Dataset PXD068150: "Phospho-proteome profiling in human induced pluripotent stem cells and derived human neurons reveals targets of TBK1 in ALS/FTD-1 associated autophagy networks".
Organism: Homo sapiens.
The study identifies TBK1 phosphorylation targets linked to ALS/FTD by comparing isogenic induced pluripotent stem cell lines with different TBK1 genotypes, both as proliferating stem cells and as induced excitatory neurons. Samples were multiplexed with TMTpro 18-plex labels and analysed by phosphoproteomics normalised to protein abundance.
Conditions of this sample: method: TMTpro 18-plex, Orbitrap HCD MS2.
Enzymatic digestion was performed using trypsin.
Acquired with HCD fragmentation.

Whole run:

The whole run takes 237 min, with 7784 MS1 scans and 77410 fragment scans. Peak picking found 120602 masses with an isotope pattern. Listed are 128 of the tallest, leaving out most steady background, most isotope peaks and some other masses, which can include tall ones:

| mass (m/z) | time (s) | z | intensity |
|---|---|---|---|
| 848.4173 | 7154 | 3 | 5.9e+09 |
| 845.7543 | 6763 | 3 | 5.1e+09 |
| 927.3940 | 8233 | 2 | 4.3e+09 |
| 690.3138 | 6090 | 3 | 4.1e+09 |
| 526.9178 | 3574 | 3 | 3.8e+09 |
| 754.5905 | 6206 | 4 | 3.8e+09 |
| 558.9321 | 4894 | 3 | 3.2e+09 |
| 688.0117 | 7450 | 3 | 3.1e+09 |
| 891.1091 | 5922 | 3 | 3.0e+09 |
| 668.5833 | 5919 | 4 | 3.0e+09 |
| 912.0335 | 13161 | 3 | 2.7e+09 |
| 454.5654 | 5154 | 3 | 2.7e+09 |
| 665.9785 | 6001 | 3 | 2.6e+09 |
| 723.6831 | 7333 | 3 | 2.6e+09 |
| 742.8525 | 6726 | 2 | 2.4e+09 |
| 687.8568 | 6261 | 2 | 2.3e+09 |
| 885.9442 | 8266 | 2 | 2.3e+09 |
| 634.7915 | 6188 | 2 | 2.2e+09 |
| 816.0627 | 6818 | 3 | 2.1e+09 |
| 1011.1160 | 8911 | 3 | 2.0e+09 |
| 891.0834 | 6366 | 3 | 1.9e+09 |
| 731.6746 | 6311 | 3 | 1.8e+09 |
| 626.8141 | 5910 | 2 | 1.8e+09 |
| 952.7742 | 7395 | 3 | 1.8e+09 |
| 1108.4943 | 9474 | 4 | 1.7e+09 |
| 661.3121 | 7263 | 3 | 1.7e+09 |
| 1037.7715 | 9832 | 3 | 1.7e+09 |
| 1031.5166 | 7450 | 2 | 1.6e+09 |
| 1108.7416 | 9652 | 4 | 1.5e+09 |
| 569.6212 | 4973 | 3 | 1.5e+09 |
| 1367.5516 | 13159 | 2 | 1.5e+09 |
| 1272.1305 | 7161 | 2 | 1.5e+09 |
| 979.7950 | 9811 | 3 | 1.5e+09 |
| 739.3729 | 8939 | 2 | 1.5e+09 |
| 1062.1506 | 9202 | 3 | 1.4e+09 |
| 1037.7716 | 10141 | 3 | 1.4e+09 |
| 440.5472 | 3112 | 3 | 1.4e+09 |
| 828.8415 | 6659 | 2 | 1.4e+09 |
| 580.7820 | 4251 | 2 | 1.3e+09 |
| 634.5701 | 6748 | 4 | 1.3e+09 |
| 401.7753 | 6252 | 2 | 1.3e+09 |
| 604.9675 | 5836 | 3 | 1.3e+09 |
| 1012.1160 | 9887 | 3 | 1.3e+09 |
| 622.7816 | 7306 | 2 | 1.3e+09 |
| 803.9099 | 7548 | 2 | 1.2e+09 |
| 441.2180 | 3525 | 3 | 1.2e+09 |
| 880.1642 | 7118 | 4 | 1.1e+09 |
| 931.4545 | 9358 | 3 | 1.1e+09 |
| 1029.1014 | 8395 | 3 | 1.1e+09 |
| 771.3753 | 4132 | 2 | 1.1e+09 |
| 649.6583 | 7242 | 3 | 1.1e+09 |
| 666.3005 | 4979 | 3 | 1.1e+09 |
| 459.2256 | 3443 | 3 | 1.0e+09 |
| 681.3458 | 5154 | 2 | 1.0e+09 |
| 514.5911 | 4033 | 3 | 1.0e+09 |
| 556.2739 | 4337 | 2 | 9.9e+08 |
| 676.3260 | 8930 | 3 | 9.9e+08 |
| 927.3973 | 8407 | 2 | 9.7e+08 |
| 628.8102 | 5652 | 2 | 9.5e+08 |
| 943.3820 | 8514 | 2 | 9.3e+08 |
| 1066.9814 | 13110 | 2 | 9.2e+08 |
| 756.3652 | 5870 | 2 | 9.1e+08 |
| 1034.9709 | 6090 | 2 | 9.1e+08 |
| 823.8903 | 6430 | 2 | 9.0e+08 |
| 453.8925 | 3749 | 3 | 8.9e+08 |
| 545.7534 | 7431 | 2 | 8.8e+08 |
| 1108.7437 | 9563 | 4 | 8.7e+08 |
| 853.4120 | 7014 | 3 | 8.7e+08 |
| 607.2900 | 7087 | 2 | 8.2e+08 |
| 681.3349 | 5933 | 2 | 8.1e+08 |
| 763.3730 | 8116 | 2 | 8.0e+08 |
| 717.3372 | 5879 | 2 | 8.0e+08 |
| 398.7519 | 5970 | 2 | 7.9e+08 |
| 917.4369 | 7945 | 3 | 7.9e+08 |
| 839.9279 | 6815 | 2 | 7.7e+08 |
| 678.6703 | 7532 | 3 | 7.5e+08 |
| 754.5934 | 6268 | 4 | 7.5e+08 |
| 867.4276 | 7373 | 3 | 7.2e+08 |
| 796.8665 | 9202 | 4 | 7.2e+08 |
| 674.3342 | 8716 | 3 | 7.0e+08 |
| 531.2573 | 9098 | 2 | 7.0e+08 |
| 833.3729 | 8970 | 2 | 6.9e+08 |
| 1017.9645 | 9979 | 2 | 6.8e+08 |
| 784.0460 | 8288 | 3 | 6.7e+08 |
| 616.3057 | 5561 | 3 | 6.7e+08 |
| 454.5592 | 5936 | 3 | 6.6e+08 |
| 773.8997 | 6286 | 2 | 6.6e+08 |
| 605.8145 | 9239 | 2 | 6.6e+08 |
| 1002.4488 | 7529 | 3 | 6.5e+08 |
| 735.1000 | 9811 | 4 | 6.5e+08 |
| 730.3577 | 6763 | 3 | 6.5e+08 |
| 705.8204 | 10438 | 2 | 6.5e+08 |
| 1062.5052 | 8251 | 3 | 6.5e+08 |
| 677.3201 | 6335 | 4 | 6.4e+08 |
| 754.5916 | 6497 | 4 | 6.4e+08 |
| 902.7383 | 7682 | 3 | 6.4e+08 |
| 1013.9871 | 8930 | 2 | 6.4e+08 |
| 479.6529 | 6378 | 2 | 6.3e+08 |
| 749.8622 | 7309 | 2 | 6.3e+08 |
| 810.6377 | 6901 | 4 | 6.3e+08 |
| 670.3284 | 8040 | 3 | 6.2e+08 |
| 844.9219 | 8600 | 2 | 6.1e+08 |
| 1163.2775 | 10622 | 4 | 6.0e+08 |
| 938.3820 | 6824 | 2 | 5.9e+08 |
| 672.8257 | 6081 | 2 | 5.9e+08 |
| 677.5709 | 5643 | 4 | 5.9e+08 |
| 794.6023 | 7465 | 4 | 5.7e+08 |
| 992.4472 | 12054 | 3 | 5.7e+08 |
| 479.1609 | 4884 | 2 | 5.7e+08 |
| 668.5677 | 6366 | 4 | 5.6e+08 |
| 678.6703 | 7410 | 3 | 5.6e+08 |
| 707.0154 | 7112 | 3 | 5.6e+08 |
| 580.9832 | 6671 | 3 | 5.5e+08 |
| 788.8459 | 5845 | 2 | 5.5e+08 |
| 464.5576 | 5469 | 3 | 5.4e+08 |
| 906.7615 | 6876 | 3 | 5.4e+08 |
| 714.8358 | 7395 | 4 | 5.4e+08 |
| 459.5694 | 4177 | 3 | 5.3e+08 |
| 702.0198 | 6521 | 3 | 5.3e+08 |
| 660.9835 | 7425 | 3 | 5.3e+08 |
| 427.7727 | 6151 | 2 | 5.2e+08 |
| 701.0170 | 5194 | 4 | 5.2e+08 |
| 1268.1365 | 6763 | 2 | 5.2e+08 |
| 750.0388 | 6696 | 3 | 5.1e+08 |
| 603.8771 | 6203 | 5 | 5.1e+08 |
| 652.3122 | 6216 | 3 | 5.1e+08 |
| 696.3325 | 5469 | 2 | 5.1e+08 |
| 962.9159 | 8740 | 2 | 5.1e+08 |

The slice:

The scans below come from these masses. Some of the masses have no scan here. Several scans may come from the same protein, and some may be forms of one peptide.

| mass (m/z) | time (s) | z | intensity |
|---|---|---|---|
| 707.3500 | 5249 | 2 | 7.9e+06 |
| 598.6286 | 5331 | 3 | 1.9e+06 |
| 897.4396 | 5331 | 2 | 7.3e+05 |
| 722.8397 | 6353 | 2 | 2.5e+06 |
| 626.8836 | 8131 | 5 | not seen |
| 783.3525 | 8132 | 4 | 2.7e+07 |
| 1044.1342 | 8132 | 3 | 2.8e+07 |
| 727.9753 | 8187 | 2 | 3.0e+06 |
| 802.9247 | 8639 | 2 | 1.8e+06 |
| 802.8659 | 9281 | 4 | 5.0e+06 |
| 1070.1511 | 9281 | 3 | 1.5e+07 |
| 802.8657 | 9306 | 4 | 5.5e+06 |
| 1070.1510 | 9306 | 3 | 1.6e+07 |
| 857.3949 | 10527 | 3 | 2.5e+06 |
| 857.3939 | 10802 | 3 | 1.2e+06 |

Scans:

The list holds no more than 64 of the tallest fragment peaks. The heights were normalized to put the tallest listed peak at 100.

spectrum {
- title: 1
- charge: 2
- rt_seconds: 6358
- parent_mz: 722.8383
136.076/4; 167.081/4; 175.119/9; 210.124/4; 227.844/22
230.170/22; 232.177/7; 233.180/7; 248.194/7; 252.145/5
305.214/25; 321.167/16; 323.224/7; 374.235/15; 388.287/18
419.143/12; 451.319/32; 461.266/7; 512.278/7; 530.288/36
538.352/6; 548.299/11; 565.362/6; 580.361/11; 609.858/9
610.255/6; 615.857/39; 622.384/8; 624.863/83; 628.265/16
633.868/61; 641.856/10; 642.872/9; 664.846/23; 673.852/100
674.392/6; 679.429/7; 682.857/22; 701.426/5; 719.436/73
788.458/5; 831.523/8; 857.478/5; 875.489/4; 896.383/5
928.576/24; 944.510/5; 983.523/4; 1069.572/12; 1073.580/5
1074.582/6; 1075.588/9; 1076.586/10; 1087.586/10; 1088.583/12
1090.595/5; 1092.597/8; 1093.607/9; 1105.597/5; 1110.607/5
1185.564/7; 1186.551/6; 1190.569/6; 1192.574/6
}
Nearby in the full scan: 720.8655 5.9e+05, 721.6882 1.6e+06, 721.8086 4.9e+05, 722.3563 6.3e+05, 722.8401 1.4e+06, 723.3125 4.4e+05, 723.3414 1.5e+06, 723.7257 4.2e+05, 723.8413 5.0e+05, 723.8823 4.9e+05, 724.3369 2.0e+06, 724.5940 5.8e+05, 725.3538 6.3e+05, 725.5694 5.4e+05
Peptide call: [+304.2071]-S[+79.9663]SS[+79.9663]PGNK[+304.2071] [95%]
Labelled peaks:
cleaved tag: 305.214
y1: 451.319
b2-98: 461.266
y2: 565.362
y3: 622.384
b3-98: 628.265
prec-98^2: 673.852
y4-18: 701.426
y4: 719.436
y5-98: 788.458
y6-98: 875.489
b6-98: 896.383

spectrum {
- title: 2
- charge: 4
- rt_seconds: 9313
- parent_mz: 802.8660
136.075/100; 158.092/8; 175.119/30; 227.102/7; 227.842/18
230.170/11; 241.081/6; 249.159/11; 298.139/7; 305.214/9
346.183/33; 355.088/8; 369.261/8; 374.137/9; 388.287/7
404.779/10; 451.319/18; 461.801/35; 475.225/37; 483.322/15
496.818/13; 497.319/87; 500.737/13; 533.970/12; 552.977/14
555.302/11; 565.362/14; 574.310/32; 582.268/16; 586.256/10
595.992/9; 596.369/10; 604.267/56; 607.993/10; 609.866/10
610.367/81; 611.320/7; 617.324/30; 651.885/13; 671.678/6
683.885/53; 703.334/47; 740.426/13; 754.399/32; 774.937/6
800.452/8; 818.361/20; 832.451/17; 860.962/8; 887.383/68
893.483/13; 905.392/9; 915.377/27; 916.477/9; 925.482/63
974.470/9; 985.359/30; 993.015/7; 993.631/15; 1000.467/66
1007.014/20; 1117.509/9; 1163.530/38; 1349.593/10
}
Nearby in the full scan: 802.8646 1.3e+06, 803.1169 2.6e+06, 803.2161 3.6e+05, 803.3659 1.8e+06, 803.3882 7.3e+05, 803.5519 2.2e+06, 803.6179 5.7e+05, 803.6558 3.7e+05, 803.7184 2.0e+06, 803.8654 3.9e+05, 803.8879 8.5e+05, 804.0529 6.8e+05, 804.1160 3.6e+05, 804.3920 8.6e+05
Peptide call: [+304.2071]-K[+304.2071]ANAPEM[+15.9949]LS[+79.9663]DGEYIS[+79.9663]DVEEGNR [99%]
Labelled peaks:
Imm-Y: 136.075
y1-17: 158.092
y1: 175.119
PE internal: 227.102
APE internal: 298.139
cleaved tag: 305.214
y3: 346.183
b1^2: 369.261
PEM[+15.9949] internal: 374.137
b2^2: 404.779
b3^2: 461.801
y4: 475.225
b4^2: 497.319
y9-98^2: 500.737
y10-98^2: 582.268
y5-18: 586.256
y5: 604.267
b6^2: 610.367
b7^2: 683.885
y6: 703.334
b8^2: 740.426
b9-98^2: 774.937
y7: 818.361
b10-98^2: 832.451
b11-98^2: 860.962
y8-98: 887.383
b12-98^2: 925.482
b12^2: 974.470
y8: 985.359
b4: 993.631
y9-98: 1000.467
b13-98^2: 1007.014
y10-98: 1163.530
y12-98: 1349.593

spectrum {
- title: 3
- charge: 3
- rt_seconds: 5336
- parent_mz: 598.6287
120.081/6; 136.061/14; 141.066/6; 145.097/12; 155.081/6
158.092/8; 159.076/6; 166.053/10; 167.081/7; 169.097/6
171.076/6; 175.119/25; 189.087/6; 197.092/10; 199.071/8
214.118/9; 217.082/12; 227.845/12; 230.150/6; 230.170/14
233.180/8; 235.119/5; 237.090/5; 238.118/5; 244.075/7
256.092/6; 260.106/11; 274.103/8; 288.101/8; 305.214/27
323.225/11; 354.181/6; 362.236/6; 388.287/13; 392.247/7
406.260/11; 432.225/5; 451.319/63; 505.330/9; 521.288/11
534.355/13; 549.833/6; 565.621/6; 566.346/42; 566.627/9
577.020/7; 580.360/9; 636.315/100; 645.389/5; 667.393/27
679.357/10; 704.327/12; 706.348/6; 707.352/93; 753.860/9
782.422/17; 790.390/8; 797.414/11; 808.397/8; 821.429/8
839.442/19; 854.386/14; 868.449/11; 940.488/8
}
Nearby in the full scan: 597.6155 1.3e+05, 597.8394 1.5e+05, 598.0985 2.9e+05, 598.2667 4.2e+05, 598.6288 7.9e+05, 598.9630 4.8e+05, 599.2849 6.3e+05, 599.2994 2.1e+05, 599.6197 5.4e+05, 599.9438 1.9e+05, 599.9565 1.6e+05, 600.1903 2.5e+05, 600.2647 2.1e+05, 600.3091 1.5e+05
Peptide call: [+304.2071]-SEDAM[+15.9949]TGDTDK[+304.2071] [99%]
Labelled peaks:
TG-18 internal: 141.066
TG internal: 159.076
DT-28 internal: 189.087
DT-18 internal: 199.071
DT internal: 217.082
TGD-18 internal: 256.092
TGD internal: 274.103
cleaved tag: 305.214
b1: 392.247
y1: 451.319
b2: 521.288
y2: 566.346
b3: 636.315
y3: 667.393
a4: 679.357
b4: 707.352
y4: 782.422
b5-64: 790.390
y5-18: 821.429
y5: 839.442
b5: 854.386
y6: 940.488

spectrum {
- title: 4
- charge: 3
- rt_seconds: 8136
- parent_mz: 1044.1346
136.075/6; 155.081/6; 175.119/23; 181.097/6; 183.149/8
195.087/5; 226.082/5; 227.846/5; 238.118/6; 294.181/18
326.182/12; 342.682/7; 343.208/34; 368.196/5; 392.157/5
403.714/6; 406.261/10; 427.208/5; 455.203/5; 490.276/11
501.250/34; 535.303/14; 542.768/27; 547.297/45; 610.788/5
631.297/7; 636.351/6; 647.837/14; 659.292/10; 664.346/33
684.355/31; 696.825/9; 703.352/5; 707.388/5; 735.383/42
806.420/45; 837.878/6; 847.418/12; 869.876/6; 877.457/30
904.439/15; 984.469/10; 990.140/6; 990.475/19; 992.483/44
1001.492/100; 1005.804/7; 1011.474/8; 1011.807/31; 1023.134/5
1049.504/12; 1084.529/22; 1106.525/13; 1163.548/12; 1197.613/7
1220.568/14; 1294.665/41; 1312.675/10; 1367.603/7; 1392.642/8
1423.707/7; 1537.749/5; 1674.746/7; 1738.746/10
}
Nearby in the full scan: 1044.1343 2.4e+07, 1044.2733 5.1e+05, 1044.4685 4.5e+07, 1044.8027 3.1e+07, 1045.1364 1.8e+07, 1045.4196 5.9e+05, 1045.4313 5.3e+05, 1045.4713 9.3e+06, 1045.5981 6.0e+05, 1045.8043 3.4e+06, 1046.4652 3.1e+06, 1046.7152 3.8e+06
Peptide call: [+304.2071]-TEEAAADGGGGM[+15.9949]QNEPLT[+79.9663]PGYHGFPAR [99%]
Labelled peaks:
Imm-Y: 136.075
PG internal: 155.081
y1: 175.119
HG internal: 195.087
y3-17: 326.182
y6^2: 342.682
y3: 343.208
PLT[+79.9663] internal: 392.157
b1: 406.261
PGYH internal: 455.203
y4: 490.276
y9^2: 501.250
b2: 535.303
y10-98^2: 542.768
y5: 547.297
a3: 636.351
y12-98^2: 647.837
PGYHGF internal: 659.292
b3: 664.346
y6: 684.355
y12^2: 696.825
a4: 707.388
b4: 735.383
b5: 806.420
y7: 847.418
b6: 877.457
y8: 904.439
y9-17: 984.469
b7: 992.483
y9: 1001.492
prec-98^3: 1011.474
b8: 1049.504
y10-98: 1084.529
b9: 1106.525
b10: 1163.548
y11-98: 1197.613
b11: 1220.568
y12-98: 1294.665
b12: 1367.603
y12: 1392.642
y13-98: 1423.707
y14-98: 1537.749
b15-64: 1674.746
b15: 1738.746

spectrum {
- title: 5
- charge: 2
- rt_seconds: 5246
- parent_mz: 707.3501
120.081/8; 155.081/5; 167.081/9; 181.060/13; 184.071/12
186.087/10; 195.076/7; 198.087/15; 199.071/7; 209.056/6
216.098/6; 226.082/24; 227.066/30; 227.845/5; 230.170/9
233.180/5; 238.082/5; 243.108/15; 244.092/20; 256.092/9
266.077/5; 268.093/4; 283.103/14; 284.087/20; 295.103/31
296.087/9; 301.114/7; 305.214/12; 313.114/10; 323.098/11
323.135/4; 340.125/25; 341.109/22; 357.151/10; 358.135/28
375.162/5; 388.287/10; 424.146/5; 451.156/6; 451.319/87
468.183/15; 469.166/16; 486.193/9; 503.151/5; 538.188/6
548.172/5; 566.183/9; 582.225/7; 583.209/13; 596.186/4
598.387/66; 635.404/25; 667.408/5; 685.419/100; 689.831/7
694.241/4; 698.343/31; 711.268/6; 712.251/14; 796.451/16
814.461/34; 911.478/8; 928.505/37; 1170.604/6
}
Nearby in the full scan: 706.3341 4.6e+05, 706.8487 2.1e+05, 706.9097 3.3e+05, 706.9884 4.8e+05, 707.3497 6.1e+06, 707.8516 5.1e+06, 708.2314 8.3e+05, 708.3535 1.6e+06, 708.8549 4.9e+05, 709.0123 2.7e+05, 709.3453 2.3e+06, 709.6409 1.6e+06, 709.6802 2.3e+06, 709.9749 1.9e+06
Peptide call: QDGGQNESFK[+304.2071] [99%]
Labelled peaks:
Imm-F: 120.081
GQ internal: 186.087
a2: 216.098
b2-18: 226.082
b2-17: 227.066
QN internal: 243.108
b2: 244.092
b3-18: 283.103
b3-17: 284.087
b3: 301.114
cleaved tag: 305.214
b4-18: 340.125
b4-17: 341.109
GGQN internal: 357.151
b4: 358.135
y1: 451.319
b5-18: 468.183
b5-17: 469.166
b5: 486.193
b6-18: 582.225
b6-17: 583.209
y2: 598.387
y3-18: 667.408
y3: 685.419
prec-18^2: 698.343
b7-18: 711.268
b7-17: 712.251
y4-18: 796.451
y4: 814.461
y5-17: 911.478
y5: 928.505
y8: 1170.604

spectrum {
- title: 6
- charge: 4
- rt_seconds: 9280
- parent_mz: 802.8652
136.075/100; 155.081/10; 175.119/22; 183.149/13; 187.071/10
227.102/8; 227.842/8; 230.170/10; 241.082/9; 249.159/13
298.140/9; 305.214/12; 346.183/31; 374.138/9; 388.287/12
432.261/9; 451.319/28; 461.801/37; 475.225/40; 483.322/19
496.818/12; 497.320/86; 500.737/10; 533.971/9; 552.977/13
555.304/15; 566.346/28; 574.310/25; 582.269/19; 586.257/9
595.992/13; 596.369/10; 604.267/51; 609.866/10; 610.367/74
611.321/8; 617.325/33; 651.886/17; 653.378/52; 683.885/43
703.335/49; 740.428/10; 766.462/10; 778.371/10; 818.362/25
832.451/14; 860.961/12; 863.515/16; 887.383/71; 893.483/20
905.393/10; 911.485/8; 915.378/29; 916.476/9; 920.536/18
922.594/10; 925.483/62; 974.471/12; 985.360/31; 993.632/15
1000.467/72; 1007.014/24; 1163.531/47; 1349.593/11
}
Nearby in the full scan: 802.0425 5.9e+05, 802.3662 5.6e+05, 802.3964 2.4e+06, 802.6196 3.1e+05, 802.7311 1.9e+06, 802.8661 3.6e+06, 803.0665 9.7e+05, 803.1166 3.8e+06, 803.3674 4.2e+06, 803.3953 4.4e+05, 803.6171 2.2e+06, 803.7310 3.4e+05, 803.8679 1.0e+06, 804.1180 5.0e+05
Same precursor as scan 2. Recurring here: that scan's b12^2, y1, y3, y4, y5, y6, y7 and y8.
Peptide call: [+304.2071]-K[+304.2071]ANAPEM[+15.9949]LS[+79.9663]DGEYIS[+79.9663]DVEEGNR [99%]
Labelled peaks:
Imm-Y: 136.075
y1: 175.119
GE internal: 187.071
PE internal: 227.102
APE internal: 298.140
cleaved tag: 305.214
y3: 346.183
PEM[+15.9949] internal: 374.138
b3^2: 461.801
y4: 475.225
b4^2: 497.320
y9-98^2: 500.737
y10-98^2: 582.269
y5-18: 586.257
y5: 604.267
b6^2: 610.367
b7^2: 683.885
y6: 703.335
b8^2: 740.428
prec-98^4: 778.371
y7: 818.362
b10-98^2: 832.451
b11-98^2: 860.961
y8-98: 887.383
b3: 922.594
b12-98^2: 925.483
b12^2: 974.471
y8: 985.360
b4: 993.632
y9-98: 1000.467
b13-98^2: 1007.014
y10-98: 1163.531
y12-98: 1349.593

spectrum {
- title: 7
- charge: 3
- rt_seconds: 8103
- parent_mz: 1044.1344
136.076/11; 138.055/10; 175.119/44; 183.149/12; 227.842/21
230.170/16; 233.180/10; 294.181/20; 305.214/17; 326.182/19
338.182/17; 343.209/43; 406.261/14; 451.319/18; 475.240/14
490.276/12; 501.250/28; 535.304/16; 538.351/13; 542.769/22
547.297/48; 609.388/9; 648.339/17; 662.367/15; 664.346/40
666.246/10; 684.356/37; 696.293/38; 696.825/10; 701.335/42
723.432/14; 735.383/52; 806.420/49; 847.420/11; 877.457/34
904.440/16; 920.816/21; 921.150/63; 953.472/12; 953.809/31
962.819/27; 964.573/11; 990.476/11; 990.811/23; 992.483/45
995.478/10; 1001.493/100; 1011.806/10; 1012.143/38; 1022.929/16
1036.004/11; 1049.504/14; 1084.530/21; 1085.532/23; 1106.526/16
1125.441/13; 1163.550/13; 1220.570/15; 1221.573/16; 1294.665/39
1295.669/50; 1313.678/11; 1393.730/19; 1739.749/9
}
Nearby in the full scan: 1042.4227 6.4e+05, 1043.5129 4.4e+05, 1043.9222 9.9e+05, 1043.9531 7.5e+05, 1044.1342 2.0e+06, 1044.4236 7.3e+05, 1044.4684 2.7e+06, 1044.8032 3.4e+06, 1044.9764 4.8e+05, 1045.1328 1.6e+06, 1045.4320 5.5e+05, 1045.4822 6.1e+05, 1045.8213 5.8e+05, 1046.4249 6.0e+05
The same precursor as scan 4. Recurring here: scan 4's y4, y5, y6, y7, y8, y9, y9^2 and y12^2.
Peptide call: [+304.2071]-TEEAAADGGGGM[+15.9949]QNEPLT[+79.9663]PGYHGFPAR [99%]
Labelled peaks:
Imm-Y: 136.076
y1: 175.119
cleaved tag: 305.214
y3-17: 326.182
y3: 343.209
b1: 406.261
y4: 490.276
y9^2: 501.250
b2: 535.304
y10-98^2: 542.769
y5: 547.297
b3: 664.346
y6: 684.356
y12^2: 696.825
b4: 735.383
b5: 806.420
y7: 847.420
b6: 877.457
y8: 904.440
b7: 992.483
y9: 1001.493
b8: 1049.504
y10-98: 1084.530
y10-98+i: 1085.532
b9: 1106.526
b10: 1163.550
b11: 1220.570
b11+i: 1221.573
y12-98: 1294.665
y12-98+i: 1295.669

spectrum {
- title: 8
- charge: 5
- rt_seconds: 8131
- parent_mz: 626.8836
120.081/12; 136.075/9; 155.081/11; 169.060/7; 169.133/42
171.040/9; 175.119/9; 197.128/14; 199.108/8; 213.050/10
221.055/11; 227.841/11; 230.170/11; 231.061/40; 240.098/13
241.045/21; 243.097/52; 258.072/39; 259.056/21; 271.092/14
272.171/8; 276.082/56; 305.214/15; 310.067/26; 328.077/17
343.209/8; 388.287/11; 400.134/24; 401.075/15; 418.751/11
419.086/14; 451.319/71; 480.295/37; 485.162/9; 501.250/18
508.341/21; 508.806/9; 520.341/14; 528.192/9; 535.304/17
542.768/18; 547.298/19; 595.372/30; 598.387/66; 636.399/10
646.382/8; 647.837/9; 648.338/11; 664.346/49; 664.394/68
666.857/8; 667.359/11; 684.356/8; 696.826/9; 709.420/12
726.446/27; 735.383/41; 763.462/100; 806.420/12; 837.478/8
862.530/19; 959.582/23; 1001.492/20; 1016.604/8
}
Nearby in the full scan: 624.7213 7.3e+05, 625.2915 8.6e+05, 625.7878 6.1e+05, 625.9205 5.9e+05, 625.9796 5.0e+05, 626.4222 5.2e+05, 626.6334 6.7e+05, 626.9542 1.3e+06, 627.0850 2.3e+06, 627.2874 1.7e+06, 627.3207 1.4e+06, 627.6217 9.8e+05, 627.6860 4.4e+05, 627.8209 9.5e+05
Same neutral mass as scan 7, in a different charge state and at about the same time. Shared peaks include that scan's b5, y1, y3, y5, y6, y9, y9^2 and y12^2.
Peptide call: [+304.2071]-TEEAAADGGGGM[+15.9949]QNEPLT[+79.9663]PGYHGFPAR [90%]
Labelled peaks:
Imm-F: 120.081
Imm-Y: 136.075
y1: 175.119
cleaved tag: 305.214
y3: 343.209
y9^2: 501.250
b2: 535.304
y10-98^2: 542.768
y5: 547.298
y12-98^2: 647.837
y12-98^2+i: 648.338
b3: 664.346
y6: 684.356
y12^2: 696.826
b4: 735.383
b5: 806.420
y9: 1001.492

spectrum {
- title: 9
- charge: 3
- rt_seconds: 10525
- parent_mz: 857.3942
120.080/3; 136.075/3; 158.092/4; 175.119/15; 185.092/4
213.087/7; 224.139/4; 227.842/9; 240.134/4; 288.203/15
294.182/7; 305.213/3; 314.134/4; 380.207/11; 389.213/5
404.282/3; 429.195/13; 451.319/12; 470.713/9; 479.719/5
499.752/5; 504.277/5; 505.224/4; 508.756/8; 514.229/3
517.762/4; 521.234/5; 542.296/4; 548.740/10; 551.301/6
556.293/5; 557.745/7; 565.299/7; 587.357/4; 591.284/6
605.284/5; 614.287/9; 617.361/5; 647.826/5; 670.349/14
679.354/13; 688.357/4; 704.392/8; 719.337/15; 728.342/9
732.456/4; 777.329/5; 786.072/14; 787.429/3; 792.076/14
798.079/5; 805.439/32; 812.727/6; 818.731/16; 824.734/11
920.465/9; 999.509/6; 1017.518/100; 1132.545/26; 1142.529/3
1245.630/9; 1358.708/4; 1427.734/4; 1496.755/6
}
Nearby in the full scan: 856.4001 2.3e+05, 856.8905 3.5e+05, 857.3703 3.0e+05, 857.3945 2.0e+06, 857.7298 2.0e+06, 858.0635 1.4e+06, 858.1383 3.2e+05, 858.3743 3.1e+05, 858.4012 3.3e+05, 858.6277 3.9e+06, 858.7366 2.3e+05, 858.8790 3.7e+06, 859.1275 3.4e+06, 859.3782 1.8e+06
Peptide call: [+304.2071]-RGS[+79.9663]GDT[+79.9663]SSLIDPDTSLSELR [50%]; [+304.2071]-RGS[+79.9663]GDTS[+79.9663]SLIDPDTSLSELR [35%]; [+304.2071]-RGS[+79.9663]GDTSS[+79.9663]LIDPDTSLSELR [15%]
Labelled peaks (top candidate):
y1-17: 158.092
y1: 175.119
DP-28 internal: 185.092
DP internal: 213.087
y2: 288.203
b3-98^2: 294.182
cleaved tag: 305.213
PDT internal: 314.134
b5-98^2: 380.207
b5^2: 429.195
b6-98^2: 470.713
y4: 504.277
b7-98^2: 514.229
b8-98^2: 557.745
b3-98: 587.357
b9-98^2: 614.287
y5: 617.361
y6: 704.392
b11-98^2: 728.342
b11^2: 777.329
y7-18: 787.429
y7: 805.439
prec-98^3: 824.734
y8: 920.465
y9-18: 999.509
y9: 1017.518
y10: 1132.545
y11: 1245.630
y12: 1358.708
y13-18: 1427.734

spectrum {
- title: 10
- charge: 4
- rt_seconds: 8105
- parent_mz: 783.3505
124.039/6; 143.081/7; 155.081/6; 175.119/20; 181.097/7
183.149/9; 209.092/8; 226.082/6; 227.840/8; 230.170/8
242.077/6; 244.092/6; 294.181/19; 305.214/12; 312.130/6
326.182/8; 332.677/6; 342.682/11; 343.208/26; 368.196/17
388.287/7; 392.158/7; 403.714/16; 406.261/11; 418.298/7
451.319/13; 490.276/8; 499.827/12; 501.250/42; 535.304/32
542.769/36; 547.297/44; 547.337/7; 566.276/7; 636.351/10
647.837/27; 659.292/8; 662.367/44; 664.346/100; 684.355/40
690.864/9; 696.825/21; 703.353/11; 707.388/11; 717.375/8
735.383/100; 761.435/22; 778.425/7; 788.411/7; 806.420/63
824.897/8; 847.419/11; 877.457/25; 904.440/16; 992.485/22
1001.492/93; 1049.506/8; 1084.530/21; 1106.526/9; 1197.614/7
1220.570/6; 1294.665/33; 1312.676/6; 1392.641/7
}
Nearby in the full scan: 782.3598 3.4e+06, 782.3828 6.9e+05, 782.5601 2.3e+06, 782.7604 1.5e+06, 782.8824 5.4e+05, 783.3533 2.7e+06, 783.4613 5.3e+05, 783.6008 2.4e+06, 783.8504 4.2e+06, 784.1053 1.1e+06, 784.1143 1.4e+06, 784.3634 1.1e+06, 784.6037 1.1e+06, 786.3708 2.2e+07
The same neutral mass as scan 7, at another charge and at about the same time. Recurring here: scan 7's y4, y5, y6, y7, y8, y9, y9^2 and y12^2.
Peptide call: [+304.2071]-TEEAAADGGGGM[+15.9949]QNEPLT[+79.9663]PGYHGFPAR [99%]
Labelled peaks:
AA internal: 143.081
PG internal: 155.081
y1: 175.119
NE-18 internal: 226.082
NE internal: 244.092
cleaved tag: 305.214
y3-17: 326.182
y6^2: 342.682
y3: 343.208
PLT[+79.9663] internal: 392.158
b1: 406.261
y4: 490.276
y9^2: 501.250
b2: 535.304
y10-98^2: 542.769
y5: 547.297
a3: 636.351
y12-98^2: 647.837
PGYHGF internal: 659.292
b3: 664.346
y6: 684.355
y12^2: 696.825
a4: 707.388
b4-18: 717.375
b4: 735.383
a5: 778.425
b5-18: 788.411
b5: 806.420
y7: 847.419
b6: 877.457
y8: 904.440
b7: 992.485
y9: 1001.492
b8: 1049.506
y10-98: 1084.530
b9: 1106.526
y11-98: 1197.614
b11: 1220.570
y12-98: 1294.665
y12: 1392.641

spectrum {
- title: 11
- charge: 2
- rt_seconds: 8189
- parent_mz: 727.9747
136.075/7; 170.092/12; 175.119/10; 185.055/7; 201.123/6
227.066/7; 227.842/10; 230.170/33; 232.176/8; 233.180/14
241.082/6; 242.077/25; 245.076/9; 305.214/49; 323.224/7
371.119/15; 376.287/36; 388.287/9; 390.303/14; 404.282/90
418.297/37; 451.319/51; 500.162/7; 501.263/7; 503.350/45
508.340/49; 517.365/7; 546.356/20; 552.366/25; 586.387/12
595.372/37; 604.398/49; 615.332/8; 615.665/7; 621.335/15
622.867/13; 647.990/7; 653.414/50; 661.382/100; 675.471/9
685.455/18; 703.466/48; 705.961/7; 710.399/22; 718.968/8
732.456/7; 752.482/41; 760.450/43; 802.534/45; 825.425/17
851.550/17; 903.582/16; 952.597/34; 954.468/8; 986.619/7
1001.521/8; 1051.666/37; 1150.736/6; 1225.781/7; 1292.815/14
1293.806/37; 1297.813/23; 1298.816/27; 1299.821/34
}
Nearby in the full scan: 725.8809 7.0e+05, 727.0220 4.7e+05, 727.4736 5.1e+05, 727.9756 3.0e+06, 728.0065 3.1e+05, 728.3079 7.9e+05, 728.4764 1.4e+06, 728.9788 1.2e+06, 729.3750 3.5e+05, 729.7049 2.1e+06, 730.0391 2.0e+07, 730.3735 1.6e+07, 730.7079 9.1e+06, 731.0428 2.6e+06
Peptide call: [+304.2071]-VVTVVTTK[+304.2071] [99%]
Labelled peaks:
VT internal: 201.123
cleaved tag: 305.214
a1: 376.287
b1: 404.282
y1: 451.319
b2: 503.350
y2: 552.366
b3-18: 586.387
b3: 604.398
y3: 653.414
a4: 675.471
b4-18: 685.455
b4: 703.466
prec-18^2: 718.968
y4: 752.482
b5: 802.534
y5: 851.550
b6: 903.582
y6: 952.597
b7-18: 986.619
y7: 1051.666

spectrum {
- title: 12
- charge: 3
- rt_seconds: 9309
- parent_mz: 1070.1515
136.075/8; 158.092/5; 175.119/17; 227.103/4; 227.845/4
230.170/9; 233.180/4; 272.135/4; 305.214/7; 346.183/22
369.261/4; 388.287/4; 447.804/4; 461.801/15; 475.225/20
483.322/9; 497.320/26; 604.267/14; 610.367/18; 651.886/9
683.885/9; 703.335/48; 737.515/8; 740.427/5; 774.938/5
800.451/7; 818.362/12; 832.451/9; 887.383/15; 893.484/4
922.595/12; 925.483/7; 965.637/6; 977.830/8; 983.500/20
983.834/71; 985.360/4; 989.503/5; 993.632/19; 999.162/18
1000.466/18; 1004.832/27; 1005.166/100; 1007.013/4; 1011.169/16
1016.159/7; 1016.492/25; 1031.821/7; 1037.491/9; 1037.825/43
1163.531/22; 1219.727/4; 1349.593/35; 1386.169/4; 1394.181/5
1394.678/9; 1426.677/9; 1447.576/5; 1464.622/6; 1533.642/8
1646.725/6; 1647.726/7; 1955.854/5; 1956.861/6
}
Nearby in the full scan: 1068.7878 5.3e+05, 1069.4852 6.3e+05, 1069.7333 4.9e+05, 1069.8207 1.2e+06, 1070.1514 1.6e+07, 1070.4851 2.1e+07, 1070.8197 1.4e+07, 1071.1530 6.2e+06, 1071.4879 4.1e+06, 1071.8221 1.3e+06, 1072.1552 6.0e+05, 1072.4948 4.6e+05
The same neutral mass as scan 6, at another charge and at about the same time. Recurring here: that scan's b8^2, y1, y3, y4, y5, y6, y7 and y8.
Peptide call: [+304.2071]-K[+304.2071]ANAPEM[+15.9949]LS[+79.9663]DGEYIS[+79.9663]DVEEGNR [99%]
Labelled peaks:
Imm-Y: 136.075
y1-17: 158.092
y1: 175.119
PE internal: 227.103
y2-17: 272.135
cleaved tag: 305.214
y3: 346.183
b1^2: 369.261
b3^2: 461.801
y4: 475.225
b4^2: 497.320
y5: 604.267
b6^2: 610.367
b7^2: 683.885
y6: 703.335
b1: 737.515
b8^2: 740.427
b9-98^2: 774.938
y7: 818.362
b10-98^2: 832.451
y8-98: 887.383
b3: 922.595
b12-98^2: 925.483
a4: 965.637
y8: 985.360
b4: 993.632
y9-98: 1000.466
b13-98^2: 1007.013
prec-98^3: 1037.491
y10-98: 1163.531
b6: 1219.727
y12-98: 1349.593
y12: 1447.576
y13-98: 1464.622

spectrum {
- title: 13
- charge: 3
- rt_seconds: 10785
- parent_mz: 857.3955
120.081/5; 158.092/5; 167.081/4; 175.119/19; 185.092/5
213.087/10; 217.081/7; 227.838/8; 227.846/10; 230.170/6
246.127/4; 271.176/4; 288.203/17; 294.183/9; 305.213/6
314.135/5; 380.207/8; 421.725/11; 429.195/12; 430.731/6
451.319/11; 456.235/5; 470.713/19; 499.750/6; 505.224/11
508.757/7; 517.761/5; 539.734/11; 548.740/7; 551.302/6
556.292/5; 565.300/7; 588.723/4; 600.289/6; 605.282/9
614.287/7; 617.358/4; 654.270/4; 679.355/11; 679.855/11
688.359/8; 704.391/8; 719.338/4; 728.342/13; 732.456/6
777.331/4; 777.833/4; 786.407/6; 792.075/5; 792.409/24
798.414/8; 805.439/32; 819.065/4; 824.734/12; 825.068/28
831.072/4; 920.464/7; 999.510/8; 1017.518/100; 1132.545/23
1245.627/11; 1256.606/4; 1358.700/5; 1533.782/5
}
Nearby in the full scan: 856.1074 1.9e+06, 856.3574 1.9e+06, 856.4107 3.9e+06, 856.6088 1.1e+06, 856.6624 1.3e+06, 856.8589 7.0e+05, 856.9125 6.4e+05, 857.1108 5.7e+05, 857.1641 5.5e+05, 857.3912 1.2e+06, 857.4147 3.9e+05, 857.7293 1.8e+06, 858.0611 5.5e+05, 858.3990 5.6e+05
Peptide call: [+304.2071]-RGS[+79.9663]GDT[+79.9663]SSLIDPDTSLSELR [55%]; [+304.2071]-RGS[+79.9663]GDTSS[+79.9663]LIDPDTSLSELR [20%]; [+304.2071]-RGS[+79.9663]GDTS[+79.9663]SLIDPDTSLSELR [20%]
Labelled peaks (top candidate):
y1-17: 158.092
y1: 175.119
DP-28 internal: 185.092
DP internal: 213.087
DT internal: 217.081
y2-17: 271.176
y2: 288.203
b3-98^2: 294.183
cleaved tag: 305.213
PDT internal: 314.135
b5-98^2: 380.207
b5^2: 429.195
b6-98^2: 470.713
b9-98^2: 614.287
y5: 617.358
b9-18^2: 654.270
y12^2: 679.855
y6: 704.391
b11-98^2: 728.342
b11^2: 777.331
b11^2+i: 777.833
y7: 805.439
prec-98^3: 824.734
prec-98^3+i: 825.068
y8: 920.464
y9-18: 999.510
y9: 1017.518
y10: 1132.545
y11: 1245.627

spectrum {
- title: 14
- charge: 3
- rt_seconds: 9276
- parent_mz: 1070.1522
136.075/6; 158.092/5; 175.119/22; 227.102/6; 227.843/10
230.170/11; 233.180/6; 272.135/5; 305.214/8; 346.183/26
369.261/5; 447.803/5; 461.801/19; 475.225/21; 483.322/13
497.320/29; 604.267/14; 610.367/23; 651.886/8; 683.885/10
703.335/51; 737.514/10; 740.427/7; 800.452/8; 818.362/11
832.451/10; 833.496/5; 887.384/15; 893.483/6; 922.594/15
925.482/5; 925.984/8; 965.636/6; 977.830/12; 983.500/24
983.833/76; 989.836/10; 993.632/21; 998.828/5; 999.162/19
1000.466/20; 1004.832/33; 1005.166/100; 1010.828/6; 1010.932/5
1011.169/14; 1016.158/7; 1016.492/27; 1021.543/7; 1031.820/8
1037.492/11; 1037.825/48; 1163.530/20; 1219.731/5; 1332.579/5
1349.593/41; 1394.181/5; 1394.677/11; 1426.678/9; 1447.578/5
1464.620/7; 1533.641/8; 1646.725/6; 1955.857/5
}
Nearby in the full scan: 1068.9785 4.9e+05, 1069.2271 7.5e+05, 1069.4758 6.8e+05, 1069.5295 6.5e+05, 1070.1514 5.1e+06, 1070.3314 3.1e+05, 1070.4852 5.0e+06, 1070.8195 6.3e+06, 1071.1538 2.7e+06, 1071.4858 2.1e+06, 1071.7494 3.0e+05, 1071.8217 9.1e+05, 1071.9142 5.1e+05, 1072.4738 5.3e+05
The same neutral mass as scan 2, at another charge. The peaks in common include scan 2's b7^2, b8^2, y1, y3, y4, y5, y6 and y7.
Peptide call: [+304.2071]-K[+304.2071]ANAPEM[+15.9949]LS[+79.9663]DGEYIS[+79.9663]DVEEGNR [99%]
Labelled peaks:
Imm-Y: 136.075
y1-17: 158.092
y1: 175.119
PE internal: 227.102
y2-17: 272.135
cleaved tag: 305.214
y3: 346.183
b1^2: 369.261
b3^2: 461.801
y4: 475.225
b4^2: 497.320
y5: 604.267
b6^2: 610.367
b7^2: 683.885
y6: 703.335
b1: 737.514
b8^2: 740.427
y7: 818.362
b10-98^2: 832.451
y8-98: 887.384
b3: 922.594
b12-98^2: 925.482
b12-98^2+i: 925.984
a4: 965.636
b4: 993.632
y9-98: 1000.466
prec-98^3: 1037.492
y10-98: 1163.530
b6: 1219.731
y12-98: 1349.593
y12: 1447.578
y13-98: 1464.620

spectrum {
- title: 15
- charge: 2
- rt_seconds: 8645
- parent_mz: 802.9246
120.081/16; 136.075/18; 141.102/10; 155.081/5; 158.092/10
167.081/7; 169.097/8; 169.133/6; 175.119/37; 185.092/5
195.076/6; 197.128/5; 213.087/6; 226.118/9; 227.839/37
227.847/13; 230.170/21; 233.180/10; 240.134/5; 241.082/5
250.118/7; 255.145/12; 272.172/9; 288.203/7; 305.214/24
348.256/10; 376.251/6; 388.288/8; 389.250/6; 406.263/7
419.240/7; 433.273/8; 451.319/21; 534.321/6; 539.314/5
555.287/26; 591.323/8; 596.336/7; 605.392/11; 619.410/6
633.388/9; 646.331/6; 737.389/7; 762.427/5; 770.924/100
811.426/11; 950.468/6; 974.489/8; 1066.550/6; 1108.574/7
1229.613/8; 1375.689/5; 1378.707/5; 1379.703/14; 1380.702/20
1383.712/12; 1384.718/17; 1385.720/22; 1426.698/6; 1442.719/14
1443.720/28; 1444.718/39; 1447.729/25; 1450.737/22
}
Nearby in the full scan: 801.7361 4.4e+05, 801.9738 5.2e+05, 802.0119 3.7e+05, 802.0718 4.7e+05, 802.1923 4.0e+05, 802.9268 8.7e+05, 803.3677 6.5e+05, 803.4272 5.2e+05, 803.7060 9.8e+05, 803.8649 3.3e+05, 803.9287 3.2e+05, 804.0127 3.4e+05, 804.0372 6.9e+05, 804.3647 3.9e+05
Peptide call: [+304.2071]-QTVM[+15.9949]FSATFPR [99%]
Labelled peaks:
Imm-F: 120.081
y1-17: 158.092
y1: 175.119
y2-17: 255.145
y2: 272.172
cleaved tag: 305.214
y3: 419.240
b1: 433.273
b2: 534.321
y5: 591.323
a3: 605.392
b3: 633.388
prec-64^2: 770.924
y10-64: 1108.574

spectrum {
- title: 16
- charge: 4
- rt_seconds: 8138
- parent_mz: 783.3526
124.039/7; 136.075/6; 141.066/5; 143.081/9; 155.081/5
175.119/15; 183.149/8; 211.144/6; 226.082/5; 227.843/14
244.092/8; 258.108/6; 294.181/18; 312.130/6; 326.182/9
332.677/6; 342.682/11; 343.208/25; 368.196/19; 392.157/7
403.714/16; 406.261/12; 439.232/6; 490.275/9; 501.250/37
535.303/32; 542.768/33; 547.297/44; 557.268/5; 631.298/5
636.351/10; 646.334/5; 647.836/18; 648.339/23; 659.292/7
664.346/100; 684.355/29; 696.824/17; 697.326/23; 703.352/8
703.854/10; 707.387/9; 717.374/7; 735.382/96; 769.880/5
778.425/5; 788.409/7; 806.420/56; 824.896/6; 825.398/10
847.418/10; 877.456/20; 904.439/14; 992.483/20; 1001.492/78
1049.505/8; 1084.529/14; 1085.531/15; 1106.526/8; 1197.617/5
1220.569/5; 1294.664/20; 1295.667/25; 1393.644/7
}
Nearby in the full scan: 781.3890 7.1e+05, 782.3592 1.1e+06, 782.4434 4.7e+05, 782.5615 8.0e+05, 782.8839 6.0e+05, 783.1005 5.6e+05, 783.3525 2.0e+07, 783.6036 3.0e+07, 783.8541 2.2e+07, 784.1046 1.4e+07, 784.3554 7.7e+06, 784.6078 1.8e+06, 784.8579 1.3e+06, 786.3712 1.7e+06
The same neutral mass as scan 7, in a different charge state. The peaks in common include that scan's y4, y5, y6, y7, y8, y9, y9^2 and y12^2.
Peptide call: [+304.2071]-TEEAAADGGGGM[+15.9949]QNEPLT[+79.9663]PGYHGFPAR [99%]
Labelled peaks:
Imm-Y: 136.075
AA internal: 143.081
PG internal: 155.081
y1: 175.119
PL-28 internal: 183.149
PL internal: 211.144
NE-18 internal: 226.082
NE internal: 244.092
AAD internal: 258.108
y3-17: 326.182
y6^2: 342.682
y3: 343.208
PLT[+79.9663] internal: 392.157
b1: 406.261
y4: 490.275
y9^2: 501.250
b2: 535.303
y10-98^2: 542.768
y5: 547.297
a3: 636.351
b3-18: 646.334
y12-98^2: 647.836
y12-98^2+i: 648.339
PGYHGF internal: 659.292
b3: 664.346
y6: 684.355
y12^2: 696.824
y12^2+i: 697.326
a4: 707.387
b4-18: 717.374
b4: 735.382
a5: 778.425
b5-18: 788.409
b5: 806.420
y7: 847.418
b6: 877.456
y8: 904.439
b7: 992.483
y9: 1001.492
b8: 1049.505
y10-98: 1084.529
y10-98+i: 1085.531
b9: 1106.526
y11-98: 1197.617
b11: 1220.569
y12-98: 1294.664
y12-98+i: 1295.667

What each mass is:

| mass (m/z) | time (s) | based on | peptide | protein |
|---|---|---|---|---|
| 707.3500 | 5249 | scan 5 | QDGGQNESFK[+304.2071] | DDX46 |
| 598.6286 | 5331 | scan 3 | [+304.2071]-SEDAM[+15.9949]TGDTDK[+304.2071] | ANK3 (or a close relative) |
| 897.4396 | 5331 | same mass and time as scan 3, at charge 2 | [+304.2071]-SEDAM[+15.9949]TGDTDK[+304.2071] | ANK3 (or a close relative) |
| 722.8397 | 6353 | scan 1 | [+304.2071]-S[+79.9663]SS[+79.9663]PGNK[+304.2071] | DDX46 |
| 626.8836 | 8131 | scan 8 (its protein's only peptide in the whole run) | [+304.2071]-TEEAAADGGGGM[+15.9949]QNEPLT[+79.9663]PGYHGFPAR | RBFOX2 (rests on one peptide) |
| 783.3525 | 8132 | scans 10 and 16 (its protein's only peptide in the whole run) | [+304.2071]-TEEAAADGGGGM[+15.9949]QNEPLT[+79.9663]PGYHGFPAR | RBFOX2 (rests on one peptide) |
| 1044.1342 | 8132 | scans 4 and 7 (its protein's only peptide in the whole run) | [+304.2071]-TEEAAADGGGGM[+15.9949]QNEPLT[+79.9663]PGYHGFPAR | RBFOX2 (rests on one peptide) |
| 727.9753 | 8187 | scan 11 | [+304.2071]-VVTVVTTK[+304.2071] | DDX46 |
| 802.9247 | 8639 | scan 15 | [+304.2071]-QTVM[+15.9949]FSATFPR | DDX46 |
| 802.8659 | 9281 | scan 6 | [+304.2071]-K[+304.2071]ANAPEM[+15.9949]LS[+79.9663]DGEYIS[+79.9663]DVEEGNR | ANK3 |
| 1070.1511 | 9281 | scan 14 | [+304.2071]-K[+304.2071]ANAPEM[+15.9949]LS[+79.9663]DGEYIS[+79.9663]DVEEGNR | ANK3 |
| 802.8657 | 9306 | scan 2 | [+304.2071]-K[+304.2071]ANAPEM[+15.9949]LS[+79.9663]DGEYIS[+79.9663]DVEEGNR | ANK3 |
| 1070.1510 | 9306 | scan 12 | [+304.2071]-K[+304.2071]ANAPEM[+15.9949]LS[+79.9663]DGEYIS[+79.9663]DVEEGNR | ANK3 |
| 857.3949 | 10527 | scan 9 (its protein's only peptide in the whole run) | [+304.2071]-RGS[+79.9663]GDT[+79.9663]SSLIDPDTSLSELR (site uncertain) | LRRFIP2 (rests on one peptide) |
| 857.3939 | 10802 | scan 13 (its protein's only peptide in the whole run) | [+304.2071]-RGS[+79.9663]GDT[+79.9663]SSLIDPDTSLSELR (site uncertain) | LRRFIP2 (rests on one peptide) |

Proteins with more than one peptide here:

- Scans 1, 5, 11 and 15: 4 peptides of Probable ATP-dependent RNA helicase DDX46 (DDX46, Q7L014). These scans cover residues 104-110, 264-271, 555-565 and 921-930 of its 1031 residues.
- Scans 2, 3, 6, 12 and 14: 2 peptides of Isoform 2 of Ankyrin-3 (ANK3, Q12955-4). These scans cover residues 836-857 and 873-883 of its 1868 residues. 1 of the peptides could also come from a close relative.